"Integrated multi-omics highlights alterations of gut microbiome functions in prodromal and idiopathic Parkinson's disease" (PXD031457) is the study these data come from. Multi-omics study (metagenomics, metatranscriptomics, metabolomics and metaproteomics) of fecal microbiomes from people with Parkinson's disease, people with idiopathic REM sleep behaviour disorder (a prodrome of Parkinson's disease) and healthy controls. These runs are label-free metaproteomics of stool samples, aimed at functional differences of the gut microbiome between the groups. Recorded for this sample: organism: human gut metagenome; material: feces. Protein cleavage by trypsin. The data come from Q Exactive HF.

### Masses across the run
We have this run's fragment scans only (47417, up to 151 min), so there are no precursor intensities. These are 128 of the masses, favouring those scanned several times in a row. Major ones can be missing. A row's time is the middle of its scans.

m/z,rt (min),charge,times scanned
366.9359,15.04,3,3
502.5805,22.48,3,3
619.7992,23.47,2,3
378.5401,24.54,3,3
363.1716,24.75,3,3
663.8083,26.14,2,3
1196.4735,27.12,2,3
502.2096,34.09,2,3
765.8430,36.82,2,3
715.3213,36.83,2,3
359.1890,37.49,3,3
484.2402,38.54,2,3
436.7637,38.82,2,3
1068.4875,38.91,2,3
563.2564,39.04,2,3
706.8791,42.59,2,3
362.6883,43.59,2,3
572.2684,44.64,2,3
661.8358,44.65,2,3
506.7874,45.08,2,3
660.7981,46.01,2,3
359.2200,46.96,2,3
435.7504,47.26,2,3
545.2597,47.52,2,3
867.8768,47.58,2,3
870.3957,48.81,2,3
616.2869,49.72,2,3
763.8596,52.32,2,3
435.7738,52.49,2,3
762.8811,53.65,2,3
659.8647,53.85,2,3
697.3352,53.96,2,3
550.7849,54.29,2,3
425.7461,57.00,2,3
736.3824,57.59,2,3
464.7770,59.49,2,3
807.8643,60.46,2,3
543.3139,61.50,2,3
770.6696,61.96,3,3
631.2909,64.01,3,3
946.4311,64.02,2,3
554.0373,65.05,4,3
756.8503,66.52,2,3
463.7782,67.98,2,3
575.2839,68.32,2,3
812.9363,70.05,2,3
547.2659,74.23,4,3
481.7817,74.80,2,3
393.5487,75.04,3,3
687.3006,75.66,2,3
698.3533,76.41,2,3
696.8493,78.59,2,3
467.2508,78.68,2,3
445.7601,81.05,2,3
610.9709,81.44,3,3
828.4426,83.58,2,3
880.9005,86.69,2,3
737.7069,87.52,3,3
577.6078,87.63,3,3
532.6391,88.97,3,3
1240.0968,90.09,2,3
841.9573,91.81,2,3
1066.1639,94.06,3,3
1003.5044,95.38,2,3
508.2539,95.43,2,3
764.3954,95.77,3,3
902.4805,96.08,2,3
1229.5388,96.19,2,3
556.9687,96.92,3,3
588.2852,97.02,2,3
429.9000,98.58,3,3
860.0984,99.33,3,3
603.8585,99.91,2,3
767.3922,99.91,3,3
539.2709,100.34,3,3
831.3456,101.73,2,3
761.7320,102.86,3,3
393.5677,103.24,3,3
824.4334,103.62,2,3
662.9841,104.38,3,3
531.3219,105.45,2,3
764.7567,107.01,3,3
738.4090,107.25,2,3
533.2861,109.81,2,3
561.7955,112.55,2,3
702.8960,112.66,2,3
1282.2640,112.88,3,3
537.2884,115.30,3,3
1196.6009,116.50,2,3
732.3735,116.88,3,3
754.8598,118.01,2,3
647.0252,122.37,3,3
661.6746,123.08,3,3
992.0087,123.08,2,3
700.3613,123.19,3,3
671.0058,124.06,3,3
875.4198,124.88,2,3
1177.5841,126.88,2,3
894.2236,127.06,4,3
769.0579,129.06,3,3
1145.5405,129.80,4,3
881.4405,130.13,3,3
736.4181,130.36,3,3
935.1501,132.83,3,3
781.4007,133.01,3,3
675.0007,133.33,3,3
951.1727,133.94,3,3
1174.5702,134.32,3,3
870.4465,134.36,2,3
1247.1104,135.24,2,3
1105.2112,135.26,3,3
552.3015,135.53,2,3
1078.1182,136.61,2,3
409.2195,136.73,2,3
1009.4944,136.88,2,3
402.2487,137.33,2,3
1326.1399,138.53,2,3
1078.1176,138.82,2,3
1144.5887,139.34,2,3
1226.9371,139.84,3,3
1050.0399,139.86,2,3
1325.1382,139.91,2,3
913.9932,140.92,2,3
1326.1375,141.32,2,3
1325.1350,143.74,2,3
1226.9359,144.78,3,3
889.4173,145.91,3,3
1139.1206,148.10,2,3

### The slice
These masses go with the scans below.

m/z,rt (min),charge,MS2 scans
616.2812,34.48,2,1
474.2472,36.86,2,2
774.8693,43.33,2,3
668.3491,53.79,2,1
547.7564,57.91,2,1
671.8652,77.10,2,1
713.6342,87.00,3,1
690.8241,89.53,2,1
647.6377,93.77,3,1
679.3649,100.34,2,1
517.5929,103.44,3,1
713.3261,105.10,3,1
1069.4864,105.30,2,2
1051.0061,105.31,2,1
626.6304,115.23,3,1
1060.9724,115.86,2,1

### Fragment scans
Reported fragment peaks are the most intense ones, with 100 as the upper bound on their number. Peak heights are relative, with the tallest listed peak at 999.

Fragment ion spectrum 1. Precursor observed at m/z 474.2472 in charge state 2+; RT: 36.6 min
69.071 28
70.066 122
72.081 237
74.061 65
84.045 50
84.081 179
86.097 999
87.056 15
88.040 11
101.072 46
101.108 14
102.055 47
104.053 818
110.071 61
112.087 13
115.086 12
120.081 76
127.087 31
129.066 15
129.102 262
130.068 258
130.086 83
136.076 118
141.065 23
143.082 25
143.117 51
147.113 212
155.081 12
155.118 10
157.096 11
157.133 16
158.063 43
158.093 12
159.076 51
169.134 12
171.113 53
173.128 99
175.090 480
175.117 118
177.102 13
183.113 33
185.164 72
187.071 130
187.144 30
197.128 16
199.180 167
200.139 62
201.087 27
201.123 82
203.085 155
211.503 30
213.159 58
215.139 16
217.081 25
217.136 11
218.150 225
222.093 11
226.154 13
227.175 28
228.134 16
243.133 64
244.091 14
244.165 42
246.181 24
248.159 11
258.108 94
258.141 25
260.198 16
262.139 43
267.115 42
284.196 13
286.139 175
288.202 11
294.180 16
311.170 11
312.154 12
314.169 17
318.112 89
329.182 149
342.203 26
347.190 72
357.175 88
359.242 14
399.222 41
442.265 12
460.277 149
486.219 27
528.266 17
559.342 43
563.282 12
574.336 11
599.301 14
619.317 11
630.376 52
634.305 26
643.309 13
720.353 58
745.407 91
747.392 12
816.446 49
Peaks accounted for:
y1 +K 147.113
y2 +A 218.150
y3 +E 347.190
y4 +I 460.277
y5 +V 559.342
y6 +A 630.376
y7 +D 745.407
y8 +A 816.446
b2 +MA 203.085
b3 +D 318.112
y1-18 129.102
y1-17 130.086
y2-18 200.139
y2-17 201.123
y3-18 329.182
y4-18 442.265
a2 175.090
internal-AV-28 143.117
internal-AD-28 159.076
internal-AV 171.113
internal-VI-28 185.164
internal-AD 187.071
internal-EA 201.087
internal-VI 213.159
internal-IE-28 215.139
internal-IE 243.133
internal-ADA 258.108
internal-AVI 284.196
internal-DAV 286.139
internal-IEA 314.169
internal-VIE 342.203
internal-ADAV 357.175
internal-DAVI 399.222
imm(V) 72.081
imm(E-18) 84.045
imm(K-17) 84.081
imm(L/I) 86.097
imm(D) 88.040
imm(K) 101.108
imm(E) 102.055
imm(M) 104.053
Top candidate: MADAVIEAK (0.99)

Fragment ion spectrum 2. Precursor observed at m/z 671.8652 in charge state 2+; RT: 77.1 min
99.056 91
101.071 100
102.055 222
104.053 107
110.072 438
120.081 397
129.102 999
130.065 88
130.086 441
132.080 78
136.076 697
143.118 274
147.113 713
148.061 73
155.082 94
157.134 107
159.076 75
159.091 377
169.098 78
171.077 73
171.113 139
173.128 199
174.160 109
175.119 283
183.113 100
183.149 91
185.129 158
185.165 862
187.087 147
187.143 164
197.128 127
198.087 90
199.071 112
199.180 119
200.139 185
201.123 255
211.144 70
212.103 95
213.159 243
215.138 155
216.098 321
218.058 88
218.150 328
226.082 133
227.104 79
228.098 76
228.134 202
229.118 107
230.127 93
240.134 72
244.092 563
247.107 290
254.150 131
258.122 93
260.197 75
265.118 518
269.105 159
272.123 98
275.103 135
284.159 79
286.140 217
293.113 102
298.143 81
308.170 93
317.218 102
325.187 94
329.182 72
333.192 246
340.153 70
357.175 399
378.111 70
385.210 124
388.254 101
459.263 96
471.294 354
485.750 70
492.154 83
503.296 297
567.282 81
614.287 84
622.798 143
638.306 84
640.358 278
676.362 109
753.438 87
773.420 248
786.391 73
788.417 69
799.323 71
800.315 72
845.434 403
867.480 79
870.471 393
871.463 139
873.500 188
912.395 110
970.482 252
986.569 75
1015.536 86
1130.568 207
Peaks accounted for:
y1 +K 147.113
y2 +A 218.150
y3 +V 317.218
y4 +A 388.254
y8 788.417
y9 +G 845.434
y11 +GL 1015.536
y12 +D 1130.568
b2 +LV 213.159
b4 +DG 385.210
y1-18 129.102
y1-17 130.086
y2-18 200.139
y2-17 201.123
a2 185.165
internal-GLG 228.134
internal-VDG 272.123
internal-DGL 286.140
internal-DAVA 357.175
Top candidate: LVDGLGGLDDAVAK (0.99)

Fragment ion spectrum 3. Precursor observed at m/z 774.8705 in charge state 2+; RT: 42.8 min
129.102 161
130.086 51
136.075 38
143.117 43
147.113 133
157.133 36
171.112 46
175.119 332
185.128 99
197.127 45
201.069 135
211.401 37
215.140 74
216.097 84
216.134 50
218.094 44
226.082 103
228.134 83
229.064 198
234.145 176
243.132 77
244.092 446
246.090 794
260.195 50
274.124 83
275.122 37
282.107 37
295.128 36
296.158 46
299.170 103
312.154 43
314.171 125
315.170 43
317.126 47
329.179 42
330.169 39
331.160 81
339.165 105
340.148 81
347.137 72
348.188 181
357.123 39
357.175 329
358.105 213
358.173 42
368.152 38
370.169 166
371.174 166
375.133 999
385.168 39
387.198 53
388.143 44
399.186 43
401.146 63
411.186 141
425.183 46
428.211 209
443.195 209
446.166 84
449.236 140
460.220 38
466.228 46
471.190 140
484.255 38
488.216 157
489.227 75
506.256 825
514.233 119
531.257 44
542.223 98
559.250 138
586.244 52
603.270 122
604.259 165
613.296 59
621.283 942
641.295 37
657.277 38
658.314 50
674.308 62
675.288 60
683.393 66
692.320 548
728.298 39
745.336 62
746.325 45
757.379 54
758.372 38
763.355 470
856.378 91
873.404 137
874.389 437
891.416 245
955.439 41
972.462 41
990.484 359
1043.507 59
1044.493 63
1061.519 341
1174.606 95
Peaks accounted for:
y1 +K 147.113
y2 +S 234.145
y8 990.484
y9 +A 1061.519
y10 +L 1174.606
b2 +NE 244.092
b3 +M 375.133
b4 +L 488.216
b5 +A 559.250
y1-18 129.102
y1-17 130.086
y2-18 216.134
y9-18 1043.507
y9-17 1044.493
b2-18 226.082
b3-18 357.123
b3-17 358.105
b4-17 471.190
b5-17 542.223
a2 216.097
a3 347.137
a4 460.220
a5 531.257
internal-LAE-18 296.158
internal-LAE 314.171
imm(Y) 136.075
Top candidate: NEMLAEYFFGLSK (0.65); or other (0.35)

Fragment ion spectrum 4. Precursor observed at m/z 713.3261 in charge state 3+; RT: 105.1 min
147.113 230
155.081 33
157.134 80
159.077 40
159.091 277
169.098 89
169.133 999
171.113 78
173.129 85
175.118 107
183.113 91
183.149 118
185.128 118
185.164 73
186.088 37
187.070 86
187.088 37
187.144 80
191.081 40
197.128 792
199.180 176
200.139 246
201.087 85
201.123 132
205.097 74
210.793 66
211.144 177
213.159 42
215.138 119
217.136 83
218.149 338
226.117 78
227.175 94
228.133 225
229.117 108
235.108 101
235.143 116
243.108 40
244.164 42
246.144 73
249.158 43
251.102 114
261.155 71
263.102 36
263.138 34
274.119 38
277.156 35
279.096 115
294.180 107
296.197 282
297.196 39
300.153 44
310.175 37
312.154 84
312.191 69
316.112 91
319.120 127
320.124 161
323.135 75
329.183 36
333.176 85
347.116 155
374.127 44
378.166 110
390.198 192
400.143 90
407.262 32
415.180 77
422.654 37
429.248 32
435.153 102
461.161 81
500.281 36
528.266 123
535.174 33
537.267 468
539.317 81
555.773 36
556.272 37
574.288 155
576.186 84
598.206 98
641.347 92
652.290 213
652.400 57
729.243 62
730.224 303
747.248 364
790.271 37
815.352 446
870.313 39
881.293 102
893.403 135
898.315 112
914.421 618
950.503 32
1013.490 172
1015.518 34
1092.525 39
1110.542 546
Peaks accounted for:
y1 +K 147.113
y2 +A 218.149
y3 +D 333.176
y4 +G 390.198
y5 +F 537.267
y6 +D 652.290
y7 +Y 815.352
y8 +V 914.421
y9 +V 1013.490
y10 +P 1110.542
y10^2+ 555.773
b2 +C[Carbamidomethyl]W 347.116
b3 +N 461.161
b4 +D 576.186
b6 +NG 747.248
y2-18 200.139
y2-17 201.123
y4-17^2+ 187.088
y10-18 1092.525
b6-18 729.243
b6-17 730.224
b8-17 898.315
a2 319.120
internal-GPA 226.117
internal-PVV 296.197
internal-DFG 320.124
internal-VYD 378.166
internal-DFGD 435.153
internal-PVVYD 574.288
imm(W) 159.091
y10^2+ iso1 556.272
Top candidate: C[Carbamidomethyl]WNDNGPAIPVVYDFGDAK (0.99)

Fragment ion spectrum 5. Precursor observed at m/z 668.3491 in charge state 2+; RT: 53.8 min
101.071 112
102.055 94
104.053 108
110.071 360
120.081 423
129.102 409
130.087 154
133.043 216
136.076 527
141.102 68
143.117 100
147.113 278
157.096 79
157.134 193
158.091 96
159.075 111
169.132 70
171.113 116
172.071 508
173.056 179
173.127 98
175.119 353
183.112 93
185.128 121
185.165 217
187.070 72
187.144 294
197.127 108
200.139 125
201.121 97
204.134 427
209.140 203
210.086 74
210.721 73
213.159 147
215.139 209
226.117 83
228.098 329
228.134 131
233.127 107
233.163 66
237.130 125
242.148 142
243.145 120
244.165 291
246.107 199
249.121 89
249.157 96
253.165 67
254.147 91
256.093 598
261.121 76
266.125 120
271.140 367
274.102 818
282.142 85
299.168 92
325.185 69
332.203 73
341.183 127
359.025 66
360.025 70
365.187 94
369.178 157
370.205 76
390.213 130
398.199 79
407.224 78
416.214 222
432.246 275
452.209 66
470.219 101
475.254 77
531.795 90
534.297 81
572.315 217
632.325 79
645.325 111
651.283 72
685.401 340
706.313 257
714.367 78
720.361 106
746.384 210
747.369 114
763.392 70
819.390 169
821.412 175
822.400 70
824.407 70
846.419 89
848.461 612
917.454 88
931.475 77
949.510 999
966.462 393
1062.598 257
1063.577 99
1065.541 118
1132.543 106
Peaks accounted for:
y1 +K 147.113
y2 +G 204.134
y4 +PD 416.214
y5 +R 572.315
y6 +L 685.401
y7 +Y 848.461
y8 +T 949.510
y8^2+ 475.254
y9 +L 1062.598
y9^2+ 531.795
b2 +DG 173.056
b3 +T 274.102
y1-18 129.102
y1-17 130.087
y4-18 398.199
b3-18 256.093
b4-18 369.178
a3 246.107
imm(Y) 136.076
Top candidate: DGTLTYLRPDGK (0.99)

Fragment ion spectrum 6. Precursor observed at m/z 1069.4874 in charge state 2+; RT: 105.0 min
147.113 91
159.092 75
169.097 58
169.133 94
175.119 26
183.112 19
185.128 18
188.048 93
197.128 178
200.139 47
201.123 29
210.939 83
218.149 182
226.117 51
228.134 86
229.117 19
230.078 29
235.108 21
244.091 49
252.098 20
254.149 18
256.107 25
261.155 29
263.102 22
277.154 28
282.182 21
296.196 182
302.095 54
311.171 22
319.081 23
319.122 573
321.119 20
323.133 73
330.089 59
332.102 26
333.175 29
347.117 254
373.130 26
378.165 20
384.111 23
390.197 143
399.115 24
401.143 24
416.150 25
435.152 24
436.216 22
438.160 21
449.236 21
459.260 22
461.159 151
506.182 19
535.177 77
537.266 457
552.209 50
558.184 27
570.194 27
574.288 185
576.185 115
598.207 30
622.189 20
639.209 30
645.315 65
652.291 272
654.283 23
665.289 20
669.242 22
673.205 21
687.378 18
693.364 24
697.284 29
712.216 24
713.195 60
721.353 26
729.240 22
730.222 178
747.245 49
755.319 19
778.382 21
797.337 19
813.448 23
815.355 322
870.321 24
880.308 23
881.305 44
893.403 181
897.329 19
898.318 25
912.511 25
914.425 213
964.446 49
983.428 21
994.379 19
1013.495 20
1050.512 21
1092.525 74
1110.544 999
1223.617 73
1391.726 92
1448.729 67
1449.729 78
Same neutral mass as scan 4, at another charge and at about the same time. Recurring here: that scan's y3, y4, y5, y6, y7, y8, y9 and y10.
Peaks accounted for:
y1 +K 147.113
y2 +A 218.149
y3 +D 333.175
y4 +G 390.197
y5 +F 537.266
y6 +D 652.291
y7 +Y 815.355
y8 +V 914.425
y9 +V 1013.495
y10 +P 1110.544
y11 +I 1223.617
y13 +PA 1391.726
y14 +G 1448.729
b2 +C[Carbamidomethyl]W 347.117
b3 +N 461.159
b4 +D 576.185
b6 +NG 747.245
y2-18 200.139
y2-17 201.123
y7-18 797.337
y10-18 1092.525
b5-17 673.205
b6-18 729.240
b6-17 730.222
b8-18 897.329
b8-17 898.318
a2 319.122
internal-PA 169.097
internal-PV-28 169.133
internal-AI 185.128
internal-PV 197.128
internal-GPA 226.117
internal-ND 230.078
internal-DF-28 235.108
internal-GDA 244.091
internal-DF 263.102
internal-PAI 282.182
internal-PVV 296.196
internal-VYD 378.165
internal-NDNG 401.143
internal-DFGD 435.152
internal-PVVY 459.260
internal-PVVYD 574.288
internal-PVVYDF 721.353
imm(W) 159.092
y14 iso1 1449.729
Top candidate: C[Carbamidomethyl]WNDNGPAIPVVYDFGDAK (0.99)

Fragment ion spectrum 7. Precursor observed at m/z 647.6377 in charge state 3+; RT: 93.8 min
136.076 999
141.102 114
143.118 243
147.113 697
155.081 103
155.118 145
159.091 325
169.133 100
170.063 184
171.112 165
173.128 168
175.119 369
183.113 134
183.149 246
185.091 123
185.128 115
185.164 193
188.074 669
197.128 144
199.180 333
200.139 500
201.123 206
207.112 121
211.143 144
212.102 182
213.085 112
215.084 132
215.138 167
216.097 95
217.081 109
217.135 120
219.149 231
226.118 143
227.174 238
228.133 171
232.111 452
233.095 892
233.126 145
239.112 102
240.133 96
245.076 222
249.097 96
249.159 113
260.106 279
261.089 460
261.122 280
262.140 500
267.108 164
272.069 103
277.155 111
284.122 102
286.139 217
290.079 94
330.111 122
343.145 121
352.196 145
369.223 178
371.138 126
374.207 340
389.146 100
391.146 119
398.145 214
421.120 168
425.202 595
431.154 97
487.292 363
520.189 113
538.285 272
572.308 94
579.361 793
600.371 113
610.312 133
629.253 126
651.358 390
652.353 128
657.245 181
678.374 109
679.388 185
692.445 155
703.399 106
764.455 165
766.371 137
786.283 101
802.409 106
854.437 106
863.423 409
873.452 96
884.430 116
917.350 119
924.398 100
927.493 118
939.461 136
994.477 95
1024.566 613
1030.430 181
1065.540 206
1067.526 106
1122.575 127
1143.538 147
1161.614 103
Peaks accounted for:
y1 +K 147.113
y2 +D 262.140
y3 +Y 425.202
y4 +I 538.285
y6 +IL 764.455
y8 +PY 1024.566
y9 +H 1161.614
b2 +ME 261.089
b3 +C[Carbamidomethyl] 421.120
b4 +V 520.189
y9-18^2+ 572.308
a2 233.095
internal-EC[Carbamidomethyl]V-18 371.138
internal-PYI 374.207
internal-EC[Carbamidomethyl]V 389.146
internal-C[Carbamidomethyl]VM 391.146
internal-PYIL 487.292
internal-PYILI 600.371
imm(Y) 136.076
Top candidate: MEC[Carbamidomethyl]VMEHPYILIYDK (0.99)

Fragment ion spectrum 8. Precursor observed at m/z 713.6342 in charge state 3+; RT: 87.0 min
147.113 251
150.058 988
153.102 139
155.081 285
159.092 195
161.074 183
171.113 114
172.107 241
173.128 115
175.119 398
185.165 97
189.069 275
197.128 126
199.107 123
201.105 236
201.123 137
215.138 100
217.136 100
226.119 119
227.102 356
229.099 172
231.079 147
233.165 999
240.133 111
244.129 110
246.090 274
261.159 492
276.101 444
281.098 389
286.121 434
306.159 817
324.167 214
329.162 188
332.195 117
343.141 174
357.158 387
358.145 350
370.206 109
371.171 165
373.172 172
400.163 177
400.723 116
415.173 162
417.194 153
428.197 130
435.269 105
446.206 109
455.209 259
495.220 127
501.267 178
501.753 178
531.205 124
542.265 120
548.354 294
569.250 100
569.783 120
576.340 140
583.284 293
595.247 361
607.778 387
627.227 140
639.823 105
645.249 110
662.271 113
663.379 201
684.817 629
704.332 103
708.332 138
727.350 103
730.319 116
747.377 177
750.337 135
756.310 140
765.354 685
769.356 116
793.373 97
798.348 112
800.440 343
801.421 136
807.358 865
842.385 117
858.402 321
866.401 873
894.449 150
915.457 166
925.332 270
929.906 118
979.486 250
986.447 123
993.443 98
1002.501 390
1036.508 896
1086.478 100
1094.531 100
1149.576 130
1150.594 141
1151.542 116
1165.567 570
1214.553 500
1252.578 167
Peaks accounted for:
y1 +M 150.058
y2 +M 281.098
y10 925.332
b3 +KED 373.172
b4 +K 501.267
b7 +PEM 858.402
b11 1214.553
b11^2+ 607.778
b13^2+ +PG 684.817
b14^2+ +M 750.337
b16^2+ +GG 807.358
b19^2+ +MGG 929.906
b2-18 240.133
b16-18^2+ 798.348
internal-GAP 226.119
internal-GMG 246.090
internal-PMG 286.121
internal-PGMG 343.141
internal-PMGA 357.158
internal-PEM 358.145
internal-PGMGG 400.163
internal-PGMGGM 531.205
Top candidate: KEDKPEMPMGAPGMGGMGGMM (0.99)

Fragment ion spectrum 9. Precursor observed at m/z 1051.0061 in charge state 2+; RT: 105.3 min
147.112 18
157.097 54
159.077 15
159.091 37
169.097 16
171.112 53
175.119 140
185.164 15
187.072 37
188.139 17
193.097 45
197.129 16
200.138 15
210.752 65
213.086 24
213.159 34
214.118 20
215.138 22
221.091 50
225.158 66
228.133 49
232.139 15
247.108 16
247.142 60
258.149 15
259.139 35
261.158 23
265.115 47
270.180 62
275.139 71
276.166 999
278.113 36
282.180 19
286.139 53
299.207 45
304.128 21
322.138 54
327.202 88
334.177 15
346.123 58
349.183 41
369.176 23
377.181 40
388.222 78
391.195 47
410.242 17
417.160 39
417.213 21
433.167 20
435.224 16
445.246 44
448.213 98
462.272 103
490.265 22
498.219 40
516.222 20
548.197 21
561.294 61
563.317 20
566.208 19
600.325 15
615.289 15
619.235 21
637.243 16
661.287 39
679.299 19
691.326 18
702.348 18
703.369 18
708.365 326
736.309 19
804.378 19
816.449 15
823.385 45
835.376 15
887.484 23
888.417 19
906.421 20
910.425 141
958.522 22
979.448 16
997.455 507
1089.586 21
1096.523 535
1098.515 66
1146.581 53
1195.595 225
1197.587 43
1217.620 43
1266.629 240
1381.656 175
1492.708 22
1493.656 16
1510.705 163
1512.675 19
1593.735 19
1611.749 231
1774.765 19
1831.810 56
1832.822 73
Peaks accounted for:
y1 +R 175.119
y2 +T 276.166
y3 +D 391.195
y4 +G 448.213
y5 +L 561.294
y6 +F 708.365
y7 +D 823.385
y8 +S 910.425
y9 +S 997.455
y10 +V 1096.523
y11 +V 1195.595
y12 +A 1266.629
y13 +D 1381.656
y13^2+ 691.326
y14 +E 1510.705
y15 +T 1611.749
y17 +GY 1831.810
b2 +GV 157.097
b3 +L 270.180
b4 +G 327.202
b5 +Y 490.265
b8 +TED 835.376
b9 +A 906.421
y2-17 259.139
y9-18 979.448
y14-17 1493.656
y15-18 1593.735
b7-18 702.348
b9-18 888.417
a4 299.207
a5 462.272
internal-DA-28 159.077
internal-LG 171.112
internal-VL-28 185.164
internal-DA 187.072
internal-GY-28 193.097
internal-VL 213.159
internal-GY 221.091
internal-YT-18 247.108
internal-FL 261.158
internal-YT 265.115
internal-DAV 286.139
internal-GYT-18 304.128
internal-GYT 322.138
internal-LGY 334.177
internal-TED 346.123
internal-TEDA 417.160
internal-LGYT 435.224
y17 iso1 1832.822
Top candidate: GVLGYTEDAVVSSDFLGDTR (0.99)

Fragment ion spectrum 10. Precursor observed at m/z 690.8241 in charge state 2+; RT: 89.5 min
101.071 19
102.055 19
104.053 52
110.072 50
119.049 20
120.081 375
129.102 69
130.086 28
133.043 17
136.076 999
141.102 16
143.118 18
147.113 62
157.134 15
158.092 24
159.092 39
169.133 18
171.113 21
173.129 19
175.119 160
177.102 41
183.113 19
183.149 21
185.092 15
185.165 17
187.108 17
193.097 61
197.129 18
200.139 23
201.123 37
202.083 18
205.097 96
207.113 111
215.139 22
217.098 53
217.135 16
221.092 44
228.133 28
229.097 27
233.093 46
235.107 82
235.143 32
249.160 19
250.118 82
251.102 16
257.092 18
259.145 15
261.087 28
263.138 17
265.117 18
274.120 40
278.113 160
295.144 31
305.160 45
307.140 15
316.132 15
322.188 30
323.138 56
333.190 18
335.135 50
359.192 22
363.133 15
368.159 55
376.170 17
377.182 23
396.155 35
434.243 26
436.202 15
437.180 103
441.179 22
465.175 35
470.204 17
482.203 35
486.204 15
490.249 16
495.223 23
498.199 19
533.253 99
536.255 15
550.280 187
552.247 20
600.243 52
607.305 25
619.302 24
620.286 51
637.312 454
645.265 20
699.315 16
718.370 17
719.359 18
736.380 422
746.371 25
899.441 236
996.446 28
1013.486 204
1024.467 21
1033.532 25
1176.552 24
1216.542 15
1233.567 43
Peaks accounted for:
y1 +R 175.119
y2 +F 322.188
y4 +PM 550.280
y5 +S 637.312
y6 +V 736.380
y7 +Y 899.441
y8 +N 1013.486
y9 +Y 1176.552
y10 +G 1233.567
b2 +FG 205.097
b3 +Y 368.159
b4 +N 482.203
b5 +Y 645.265
y1-17 158.092
y2-17 305.160
y3-17 436.202
y4-17 533.253
y5-18 619.302
y5-17 620.286
y6-18 718.370
y6-17 719.359
y10-17 1216.542
b4-17 465.175
a2 177.102
internal-SP 185.092
internal-VS 187.108
internal-GY-28 193.097
internal-GY 221.092
internal-YV-28 235.143
internal-YN-28 250.118
internal-YV 263.138
internal-YN 278.113
internal-SPM 316.132
internal-GYN 335.135
internal-PMF 376.170
internal-NYV 377.182
internal-YNY 441.179
internal-GYNY 498.199
imm(M) 104.053
imm(F) 120.081
imm(Y) 136.076
Top candidate: FGYNYVSPMFR (0.99)

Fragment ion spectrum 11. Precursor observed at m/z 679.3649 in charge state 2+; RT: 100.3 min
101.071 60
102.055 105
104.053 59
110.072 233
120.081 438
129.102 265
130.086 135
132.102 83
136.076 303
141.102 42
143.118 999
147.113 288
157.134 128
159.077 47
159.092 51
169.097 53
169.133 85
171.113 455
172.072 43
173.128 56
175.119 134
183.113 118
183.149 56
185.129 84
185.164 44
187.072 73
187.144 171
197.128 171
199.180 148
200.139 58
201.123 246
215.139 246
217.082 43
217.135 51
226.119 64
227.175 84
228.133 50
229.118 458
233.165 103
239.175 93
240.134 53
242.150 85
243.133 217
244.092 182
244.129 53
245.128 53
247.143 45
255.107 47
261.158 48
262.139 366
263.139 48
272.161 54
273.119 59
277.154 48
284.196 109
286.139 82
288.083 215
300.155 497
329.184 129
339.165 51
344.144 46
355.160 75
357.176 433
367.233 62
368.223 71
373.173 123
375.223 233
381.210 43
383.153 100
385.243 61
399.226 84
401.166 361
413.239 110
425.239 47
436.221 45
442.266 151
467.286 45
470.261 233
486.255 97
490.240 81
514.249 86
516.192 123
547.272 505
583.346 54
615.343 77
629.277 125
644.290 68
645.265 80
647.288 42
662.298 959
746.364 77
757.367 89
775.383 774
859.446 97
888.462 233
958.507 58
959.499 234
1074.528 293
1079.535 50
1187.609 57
Peaks accounted for:
y1 +K 147.113
y2 +D 262.139
y3 +I 375.223
y5 +GS[Formyl] 547.272
y6 +D 662.298
y7 +L 775.383
y8 +I 888.462
y9 +A 959.499
y10 +D 1074.528
y11 +I 1187.609
b2 +GI 171.113
b3 +I 284.196
b4 +D 399.226
b5 +A 470.261
b6 +I 583.346
y1-18 129.102
y1-17 130.086
y2-18 244.129
y6-18 644.290
y6-17 645.265
y7-18 757.367
y8-17^2+ 436.221
b4-18 381.210
a2 143.118
a5 442.266
internal-AI-28 157.134
internal-DA-28 159.077
internal-AI 185.129
internal-DA 187.072
internal-II-28 199.180
internal-ID-28 201.123
internal-II 227.175
internal-ID 229.118
internal-LDG 286.139
internal-DGS[Formyl] 288.083
internal-IDA 300.155
internal-S[Formyl]ID 344.144
internal-LDGS[Formyl] 401.166
internal-IIDA 413.239
Top candidate: GIIDAILDGS[Formyl]IDK (0.90)

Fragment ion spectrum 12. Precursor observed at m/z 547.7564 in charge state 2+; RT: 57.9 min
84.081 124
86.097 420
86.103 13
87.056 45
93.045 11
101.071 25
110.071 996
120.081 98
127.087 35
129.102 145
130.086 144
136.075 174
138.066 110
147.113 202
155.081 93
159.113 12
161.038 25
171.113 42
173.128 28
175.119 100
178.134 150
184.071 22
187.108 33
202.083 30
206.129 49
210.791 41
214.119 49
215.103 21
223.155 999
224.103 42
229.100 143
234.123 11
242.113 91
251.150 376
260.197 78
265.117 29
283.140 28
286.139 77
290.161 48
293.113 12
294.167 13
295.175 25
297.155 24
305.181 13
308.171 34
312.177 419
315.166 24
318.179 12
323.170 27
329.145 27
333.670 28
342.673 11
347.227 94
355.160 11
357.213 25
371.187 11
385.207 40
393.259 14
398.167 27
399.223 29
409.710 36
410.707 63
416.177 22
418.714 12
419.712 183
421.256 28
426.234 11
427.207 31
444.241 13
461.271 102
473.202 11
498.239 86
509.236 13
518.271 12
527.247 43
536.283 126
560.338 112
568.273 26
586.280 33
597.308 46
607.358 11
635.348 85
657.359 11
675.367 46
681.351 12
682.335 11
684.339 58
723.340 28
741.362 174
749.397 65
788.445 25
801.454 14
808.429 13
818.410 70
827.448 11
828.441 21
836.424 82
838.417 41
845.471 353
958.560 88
Peaks accounted for: no ion series assigned
Top candidate: no peptide assigned
Part of the spectrum fits: HIGIDVNSIK (2+), giving y1 147.113, b2 251.150, y2 260.197, b3 308.171, y3 347.227, b4 421.256, y4 461.271, b5 536.283, y5 560.338, b6 635.348, y6 675.367, b7 749.397, b8 836.424, y8 845.471, y9 958.560

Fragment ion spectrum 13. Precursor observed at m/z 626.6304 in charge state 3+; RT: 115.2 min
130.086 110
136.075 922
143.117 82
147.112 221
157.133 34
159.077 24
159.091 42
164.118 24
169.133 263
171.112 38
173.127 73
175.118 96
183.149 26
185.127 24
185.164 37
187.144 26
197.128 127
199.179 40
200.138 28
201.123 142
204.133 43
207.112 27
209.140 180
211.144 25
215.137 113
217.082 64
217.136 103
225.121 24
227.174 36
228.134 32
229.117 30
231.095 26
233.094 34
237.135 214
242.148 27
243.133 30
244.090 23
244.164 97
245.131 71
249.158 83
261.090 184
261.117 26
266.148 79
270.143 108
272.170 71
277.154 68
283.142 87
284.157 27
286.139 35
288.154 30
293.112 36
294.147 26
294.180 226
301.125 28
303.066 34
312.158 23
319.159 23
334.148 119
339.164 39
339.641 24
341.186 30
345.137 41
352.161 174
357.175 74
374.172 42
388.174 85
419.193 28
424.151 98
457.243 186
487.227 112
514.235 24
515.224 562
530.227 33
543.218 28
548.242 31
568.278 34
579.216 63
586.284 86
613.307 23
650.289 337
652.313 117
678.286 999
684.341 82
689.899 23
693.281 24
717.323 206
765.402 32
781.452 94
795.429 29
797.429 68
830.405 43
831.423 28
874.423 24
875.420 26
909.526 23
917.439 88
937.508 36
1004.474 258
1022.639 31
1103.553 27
Peaks accounted for:
y1 +K 147.112
y2 +F 294.180
y3 +Y 457.243
y4 +E 586.284
y5 +M 717.323
y6 +L 830.405
y7 +S 917.439
y8 +S 1004.474
y9 +V 1103.553
b2 +HV 237.135
b3 +D 352.161
b4 +Y 515.224
b5 +Y 678.286
b6^2+ +P 388.174
y1-17 130.086
y2-17 277.154
y4-18 568.278
b3-18 334.148
a2 209.140
a4 487.227
a5 650.289
internal-PV-28 169.133
internal-SL-28 173.127
internal-PV 197.128
internal-SL 201.123
internal-LM-28 217.136
internal-ME-28 233.094
internal-LM 245.131
internal-ME 261.090
internal-PVS-18 266.148
internal-SSL-18 270.143
internal-PVS 284.157
internal-SSL 288.154
internal-EY 293.112
internal-LME 374.172
internal-SSLM 419.193
internal-MEY 424.151
imm(Y) 136.075
Top candidate: HVDYYPVSSLMEYFK (0.99)

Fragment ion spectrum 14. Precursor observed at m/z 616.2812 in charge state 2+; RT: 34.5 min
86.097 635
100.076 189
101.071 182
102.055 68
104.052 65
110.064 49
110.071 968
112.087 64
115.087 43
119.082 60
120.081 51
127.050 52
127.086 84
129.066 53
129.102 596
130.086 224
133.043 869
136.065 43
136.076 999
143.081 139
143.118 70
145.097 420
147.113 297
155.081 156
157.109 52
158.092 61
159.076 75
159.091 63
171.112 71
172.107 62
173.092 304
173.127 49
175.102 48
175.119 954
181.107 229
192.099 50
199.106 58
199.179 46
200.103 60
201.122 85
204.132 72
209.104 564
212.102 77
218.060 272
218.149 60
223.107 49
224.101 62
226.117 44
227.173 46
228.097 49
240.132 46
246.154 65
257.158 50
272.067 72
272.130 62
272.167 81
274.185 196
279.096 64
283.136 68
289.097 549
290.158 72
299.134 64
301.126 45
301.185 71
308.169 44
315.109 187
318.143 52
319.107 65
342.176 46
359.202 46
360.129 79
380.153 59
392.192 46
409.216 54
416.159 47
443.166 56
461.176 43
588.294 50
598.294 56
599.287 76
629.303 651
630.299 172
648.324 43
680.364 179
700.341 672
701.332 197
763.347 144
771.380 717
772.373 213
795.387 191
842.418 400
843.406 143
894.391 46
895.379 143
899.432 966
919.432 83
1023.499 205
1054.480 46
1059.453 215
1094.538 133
Peaks accounted for:
y1 +R 175.119
y2 +A 246.154
y3 +Y 409.216
y5 +GY 629.303
y6 +A 700.341
y7 +A 771.380
y8 +A 842.418
y9 +G 899.432
y10 +C[Carbamidomethyl] 1059.453
b2 +AT 173.092
b5 +C[Carbamidomethyl]GA 461.176
y1-18 157.109
y1-17 158.092
y3-17 392.192
b2-18 155.081
b3-18 315.109
b5-18 443.166
a2 145.097
internal-GAA 200.103
internal-C[Carbamidomethyl]GA 289.097
internal-TC[Carbamidomethyl]G 319.107
imm(R-17) 112.087
imm(C(cam)) 133.043
imm(Y) 136.076
Top candidate: ATC[Carbamidomethyl]GAAAGYYAR (0.99)

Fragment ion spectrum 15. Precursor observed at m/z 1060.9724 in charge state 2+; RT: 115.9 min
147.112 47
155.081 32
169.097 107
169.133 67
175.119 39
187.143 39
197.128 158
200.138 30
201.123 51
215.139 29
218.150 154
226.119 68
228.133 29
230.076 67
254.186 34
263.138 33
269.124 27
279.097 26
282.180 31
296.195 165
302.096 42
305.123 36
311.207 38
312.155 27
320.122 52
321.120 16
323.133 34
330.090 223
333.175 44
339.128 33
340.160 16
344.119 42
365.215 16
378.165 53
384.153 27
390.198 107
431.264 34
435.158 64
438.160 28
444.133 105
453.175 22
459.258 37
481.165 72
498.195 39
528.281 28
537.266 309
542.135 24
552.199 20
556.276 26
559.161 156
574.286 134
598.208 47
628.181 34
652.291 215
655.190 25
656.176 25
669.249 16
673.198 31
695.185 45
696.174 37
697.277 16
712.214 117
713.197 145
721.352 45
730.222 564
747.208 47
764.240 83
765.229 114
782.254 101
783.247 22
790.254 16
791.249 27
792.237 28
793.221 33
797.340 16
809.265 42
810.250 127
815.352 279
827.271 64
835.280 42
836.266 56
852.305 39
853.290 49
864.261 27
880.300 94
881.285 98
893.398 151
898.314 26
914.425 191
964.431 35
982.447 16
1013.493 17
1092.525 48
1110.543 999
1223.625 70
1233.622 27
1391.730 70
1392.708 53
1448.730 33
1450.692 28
Relative to scan 4, this peptide measures about 17.03 Da lighter. Shared peaks include scan 4's y3, y4, y5, y6, y7, y8, y9 and y10. Moved by the same mass: that scan's b2 to 330.090, b3 to 444.133, b4 to 559.161, b6 to 730.222.
Peaks accounted for:
y1 +K 147.112
y2 +A 218.150
y3 +D 333.175
y4 +G 390.198
y5 +F 537.266
y6 +D 652.291
y7 +Y 815.352
y8 +V 914.425
y9 +V 1013.493
y10 +P 1110.543
y11 +I 1223.625
y13 +PA 1391.730
y14 +G 1448.730
b2 +C[Pyro-carbamidomethyl]W 330.090
b3 +N 444.133
b4 +D 559.161
b5 +N 673.198
b6 +G 730.222
b7 +P 827.271
b8 +A 898.314
y2-18 200.138
y2-17 201.123
y7-18 797.340
y10-18 1092.525
b4-17 542.135
b5-18 655.190
b5-17 656.176
b6-18 712.214
b6-17 713.197
b7-18 809.265
b7-17 810.250
b8-18 880.300
b8-17 881.285
a2 302.096
internal-GP 155.081
internal-PA 169.097
internal-PV-28 169.133
internal-PV 197.128
internal-GPA 226.119
internal-ND 230.076
internal-VY 263.138
internal-NGP 269.124
internal-YD 279.097
internal-PAI 282.180
internal-PVV 296.195
internal-DFG 320.122
internal-NGPA 340.160
internal-NDN 344.119
internal-VYD 378.165
internal-DNGP 384.153
internal-PVVY 459.258
internal-PVVYD 574.286
internal-PVVYDF 721.352
Top candidate: C[Pyro-carbamidomethyl]WNDNGPAIPVVYDFGDAK (0.75); or other (0.25)

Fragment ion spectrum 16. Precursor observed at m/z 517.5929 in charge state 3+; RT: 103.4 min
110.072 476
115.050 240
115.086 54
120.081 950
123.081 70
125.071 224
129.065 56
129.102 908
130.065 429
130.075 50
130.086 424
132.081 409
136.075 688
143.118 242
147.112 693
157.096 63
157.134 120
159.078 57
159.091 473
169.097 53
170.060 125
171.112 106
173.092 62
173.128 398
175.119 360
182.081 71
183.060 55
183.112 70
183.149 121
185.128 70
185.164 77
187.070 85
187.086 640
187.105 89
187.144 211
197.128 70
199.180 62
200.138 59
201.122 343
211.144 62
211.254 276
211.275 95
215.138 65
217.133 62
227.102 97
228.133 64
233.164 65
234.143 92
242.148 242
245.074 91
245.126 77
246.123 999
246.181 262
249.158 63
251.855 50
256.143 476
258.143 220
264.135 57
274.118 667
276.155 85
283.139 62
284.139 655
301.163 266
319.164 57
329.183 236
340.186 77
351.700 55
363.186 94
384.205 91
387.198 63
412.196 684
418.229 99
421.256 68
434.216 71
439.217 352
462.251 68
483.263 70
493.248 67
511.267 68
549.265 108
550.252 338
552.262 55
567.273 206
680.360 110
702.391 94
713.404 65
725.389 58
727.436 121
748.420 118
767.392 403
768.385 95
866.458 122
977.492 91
Peaks accounted for:
y1 +K 147.112
y2 +E 276.155
y3 +Y 439.217
y4 +Q 567.273
y4^2+ 284.139
y5 +L 680.360
y6 +S 767.392
y7 +V 866.458
b2 +SW 274.118
y1-18 129.102
y1-17 130.086
y2-18 258.143
y4-18 549.265
y4-17 550.252
y8-17 977.492
a2 246.123
internal-SLQ 329.183
internal-PWQ 412.196
internal-PWQV 511.267
imm(Y) 136.075
imm(W) 159.091
Top candidate: SWPWQVSLQYEK (0.99)

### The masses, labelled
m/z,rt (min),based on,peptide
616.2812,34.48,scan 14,ATC[Carbamidomethyl]GAAAGYYAR
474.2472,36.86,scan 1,MADAVIEAK
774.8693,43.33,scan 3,NEMLAEYFFGLSK (uncertain)
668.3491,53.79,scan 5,DGTLTYLRPDGK
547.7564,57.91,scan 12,unassigned
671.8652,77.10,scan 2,LVDGLGGLDDAVAK
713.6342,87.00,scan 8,KEDKPEMPMGAPGMGGMGGMM
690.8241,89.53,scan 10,FGYNYVSPMFR
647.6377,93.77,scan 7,MEC[Carbamidomethyl]VMEHPYILIYDK
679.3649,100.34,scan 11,GIIDAILDGS[Formyl]IDK
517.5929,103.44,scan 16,SWPWQVSLQYEK
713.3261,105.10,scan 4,C[Carbamidomethyl]WNDNGPAIPVVYDFGDAK
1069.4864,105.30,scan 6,C[Carbamidomethyl]WNDNGPAIPVVYDFGDAK
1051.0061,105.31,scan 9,GVLGYTEDAVVSSDFLGDTR
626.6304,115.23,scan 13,HVDYYPVSSLMEYFK
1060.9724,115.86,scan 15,C[Pyro-carbamidomethyl]WNDNGPAIPVVYDFGDAK (uncertain)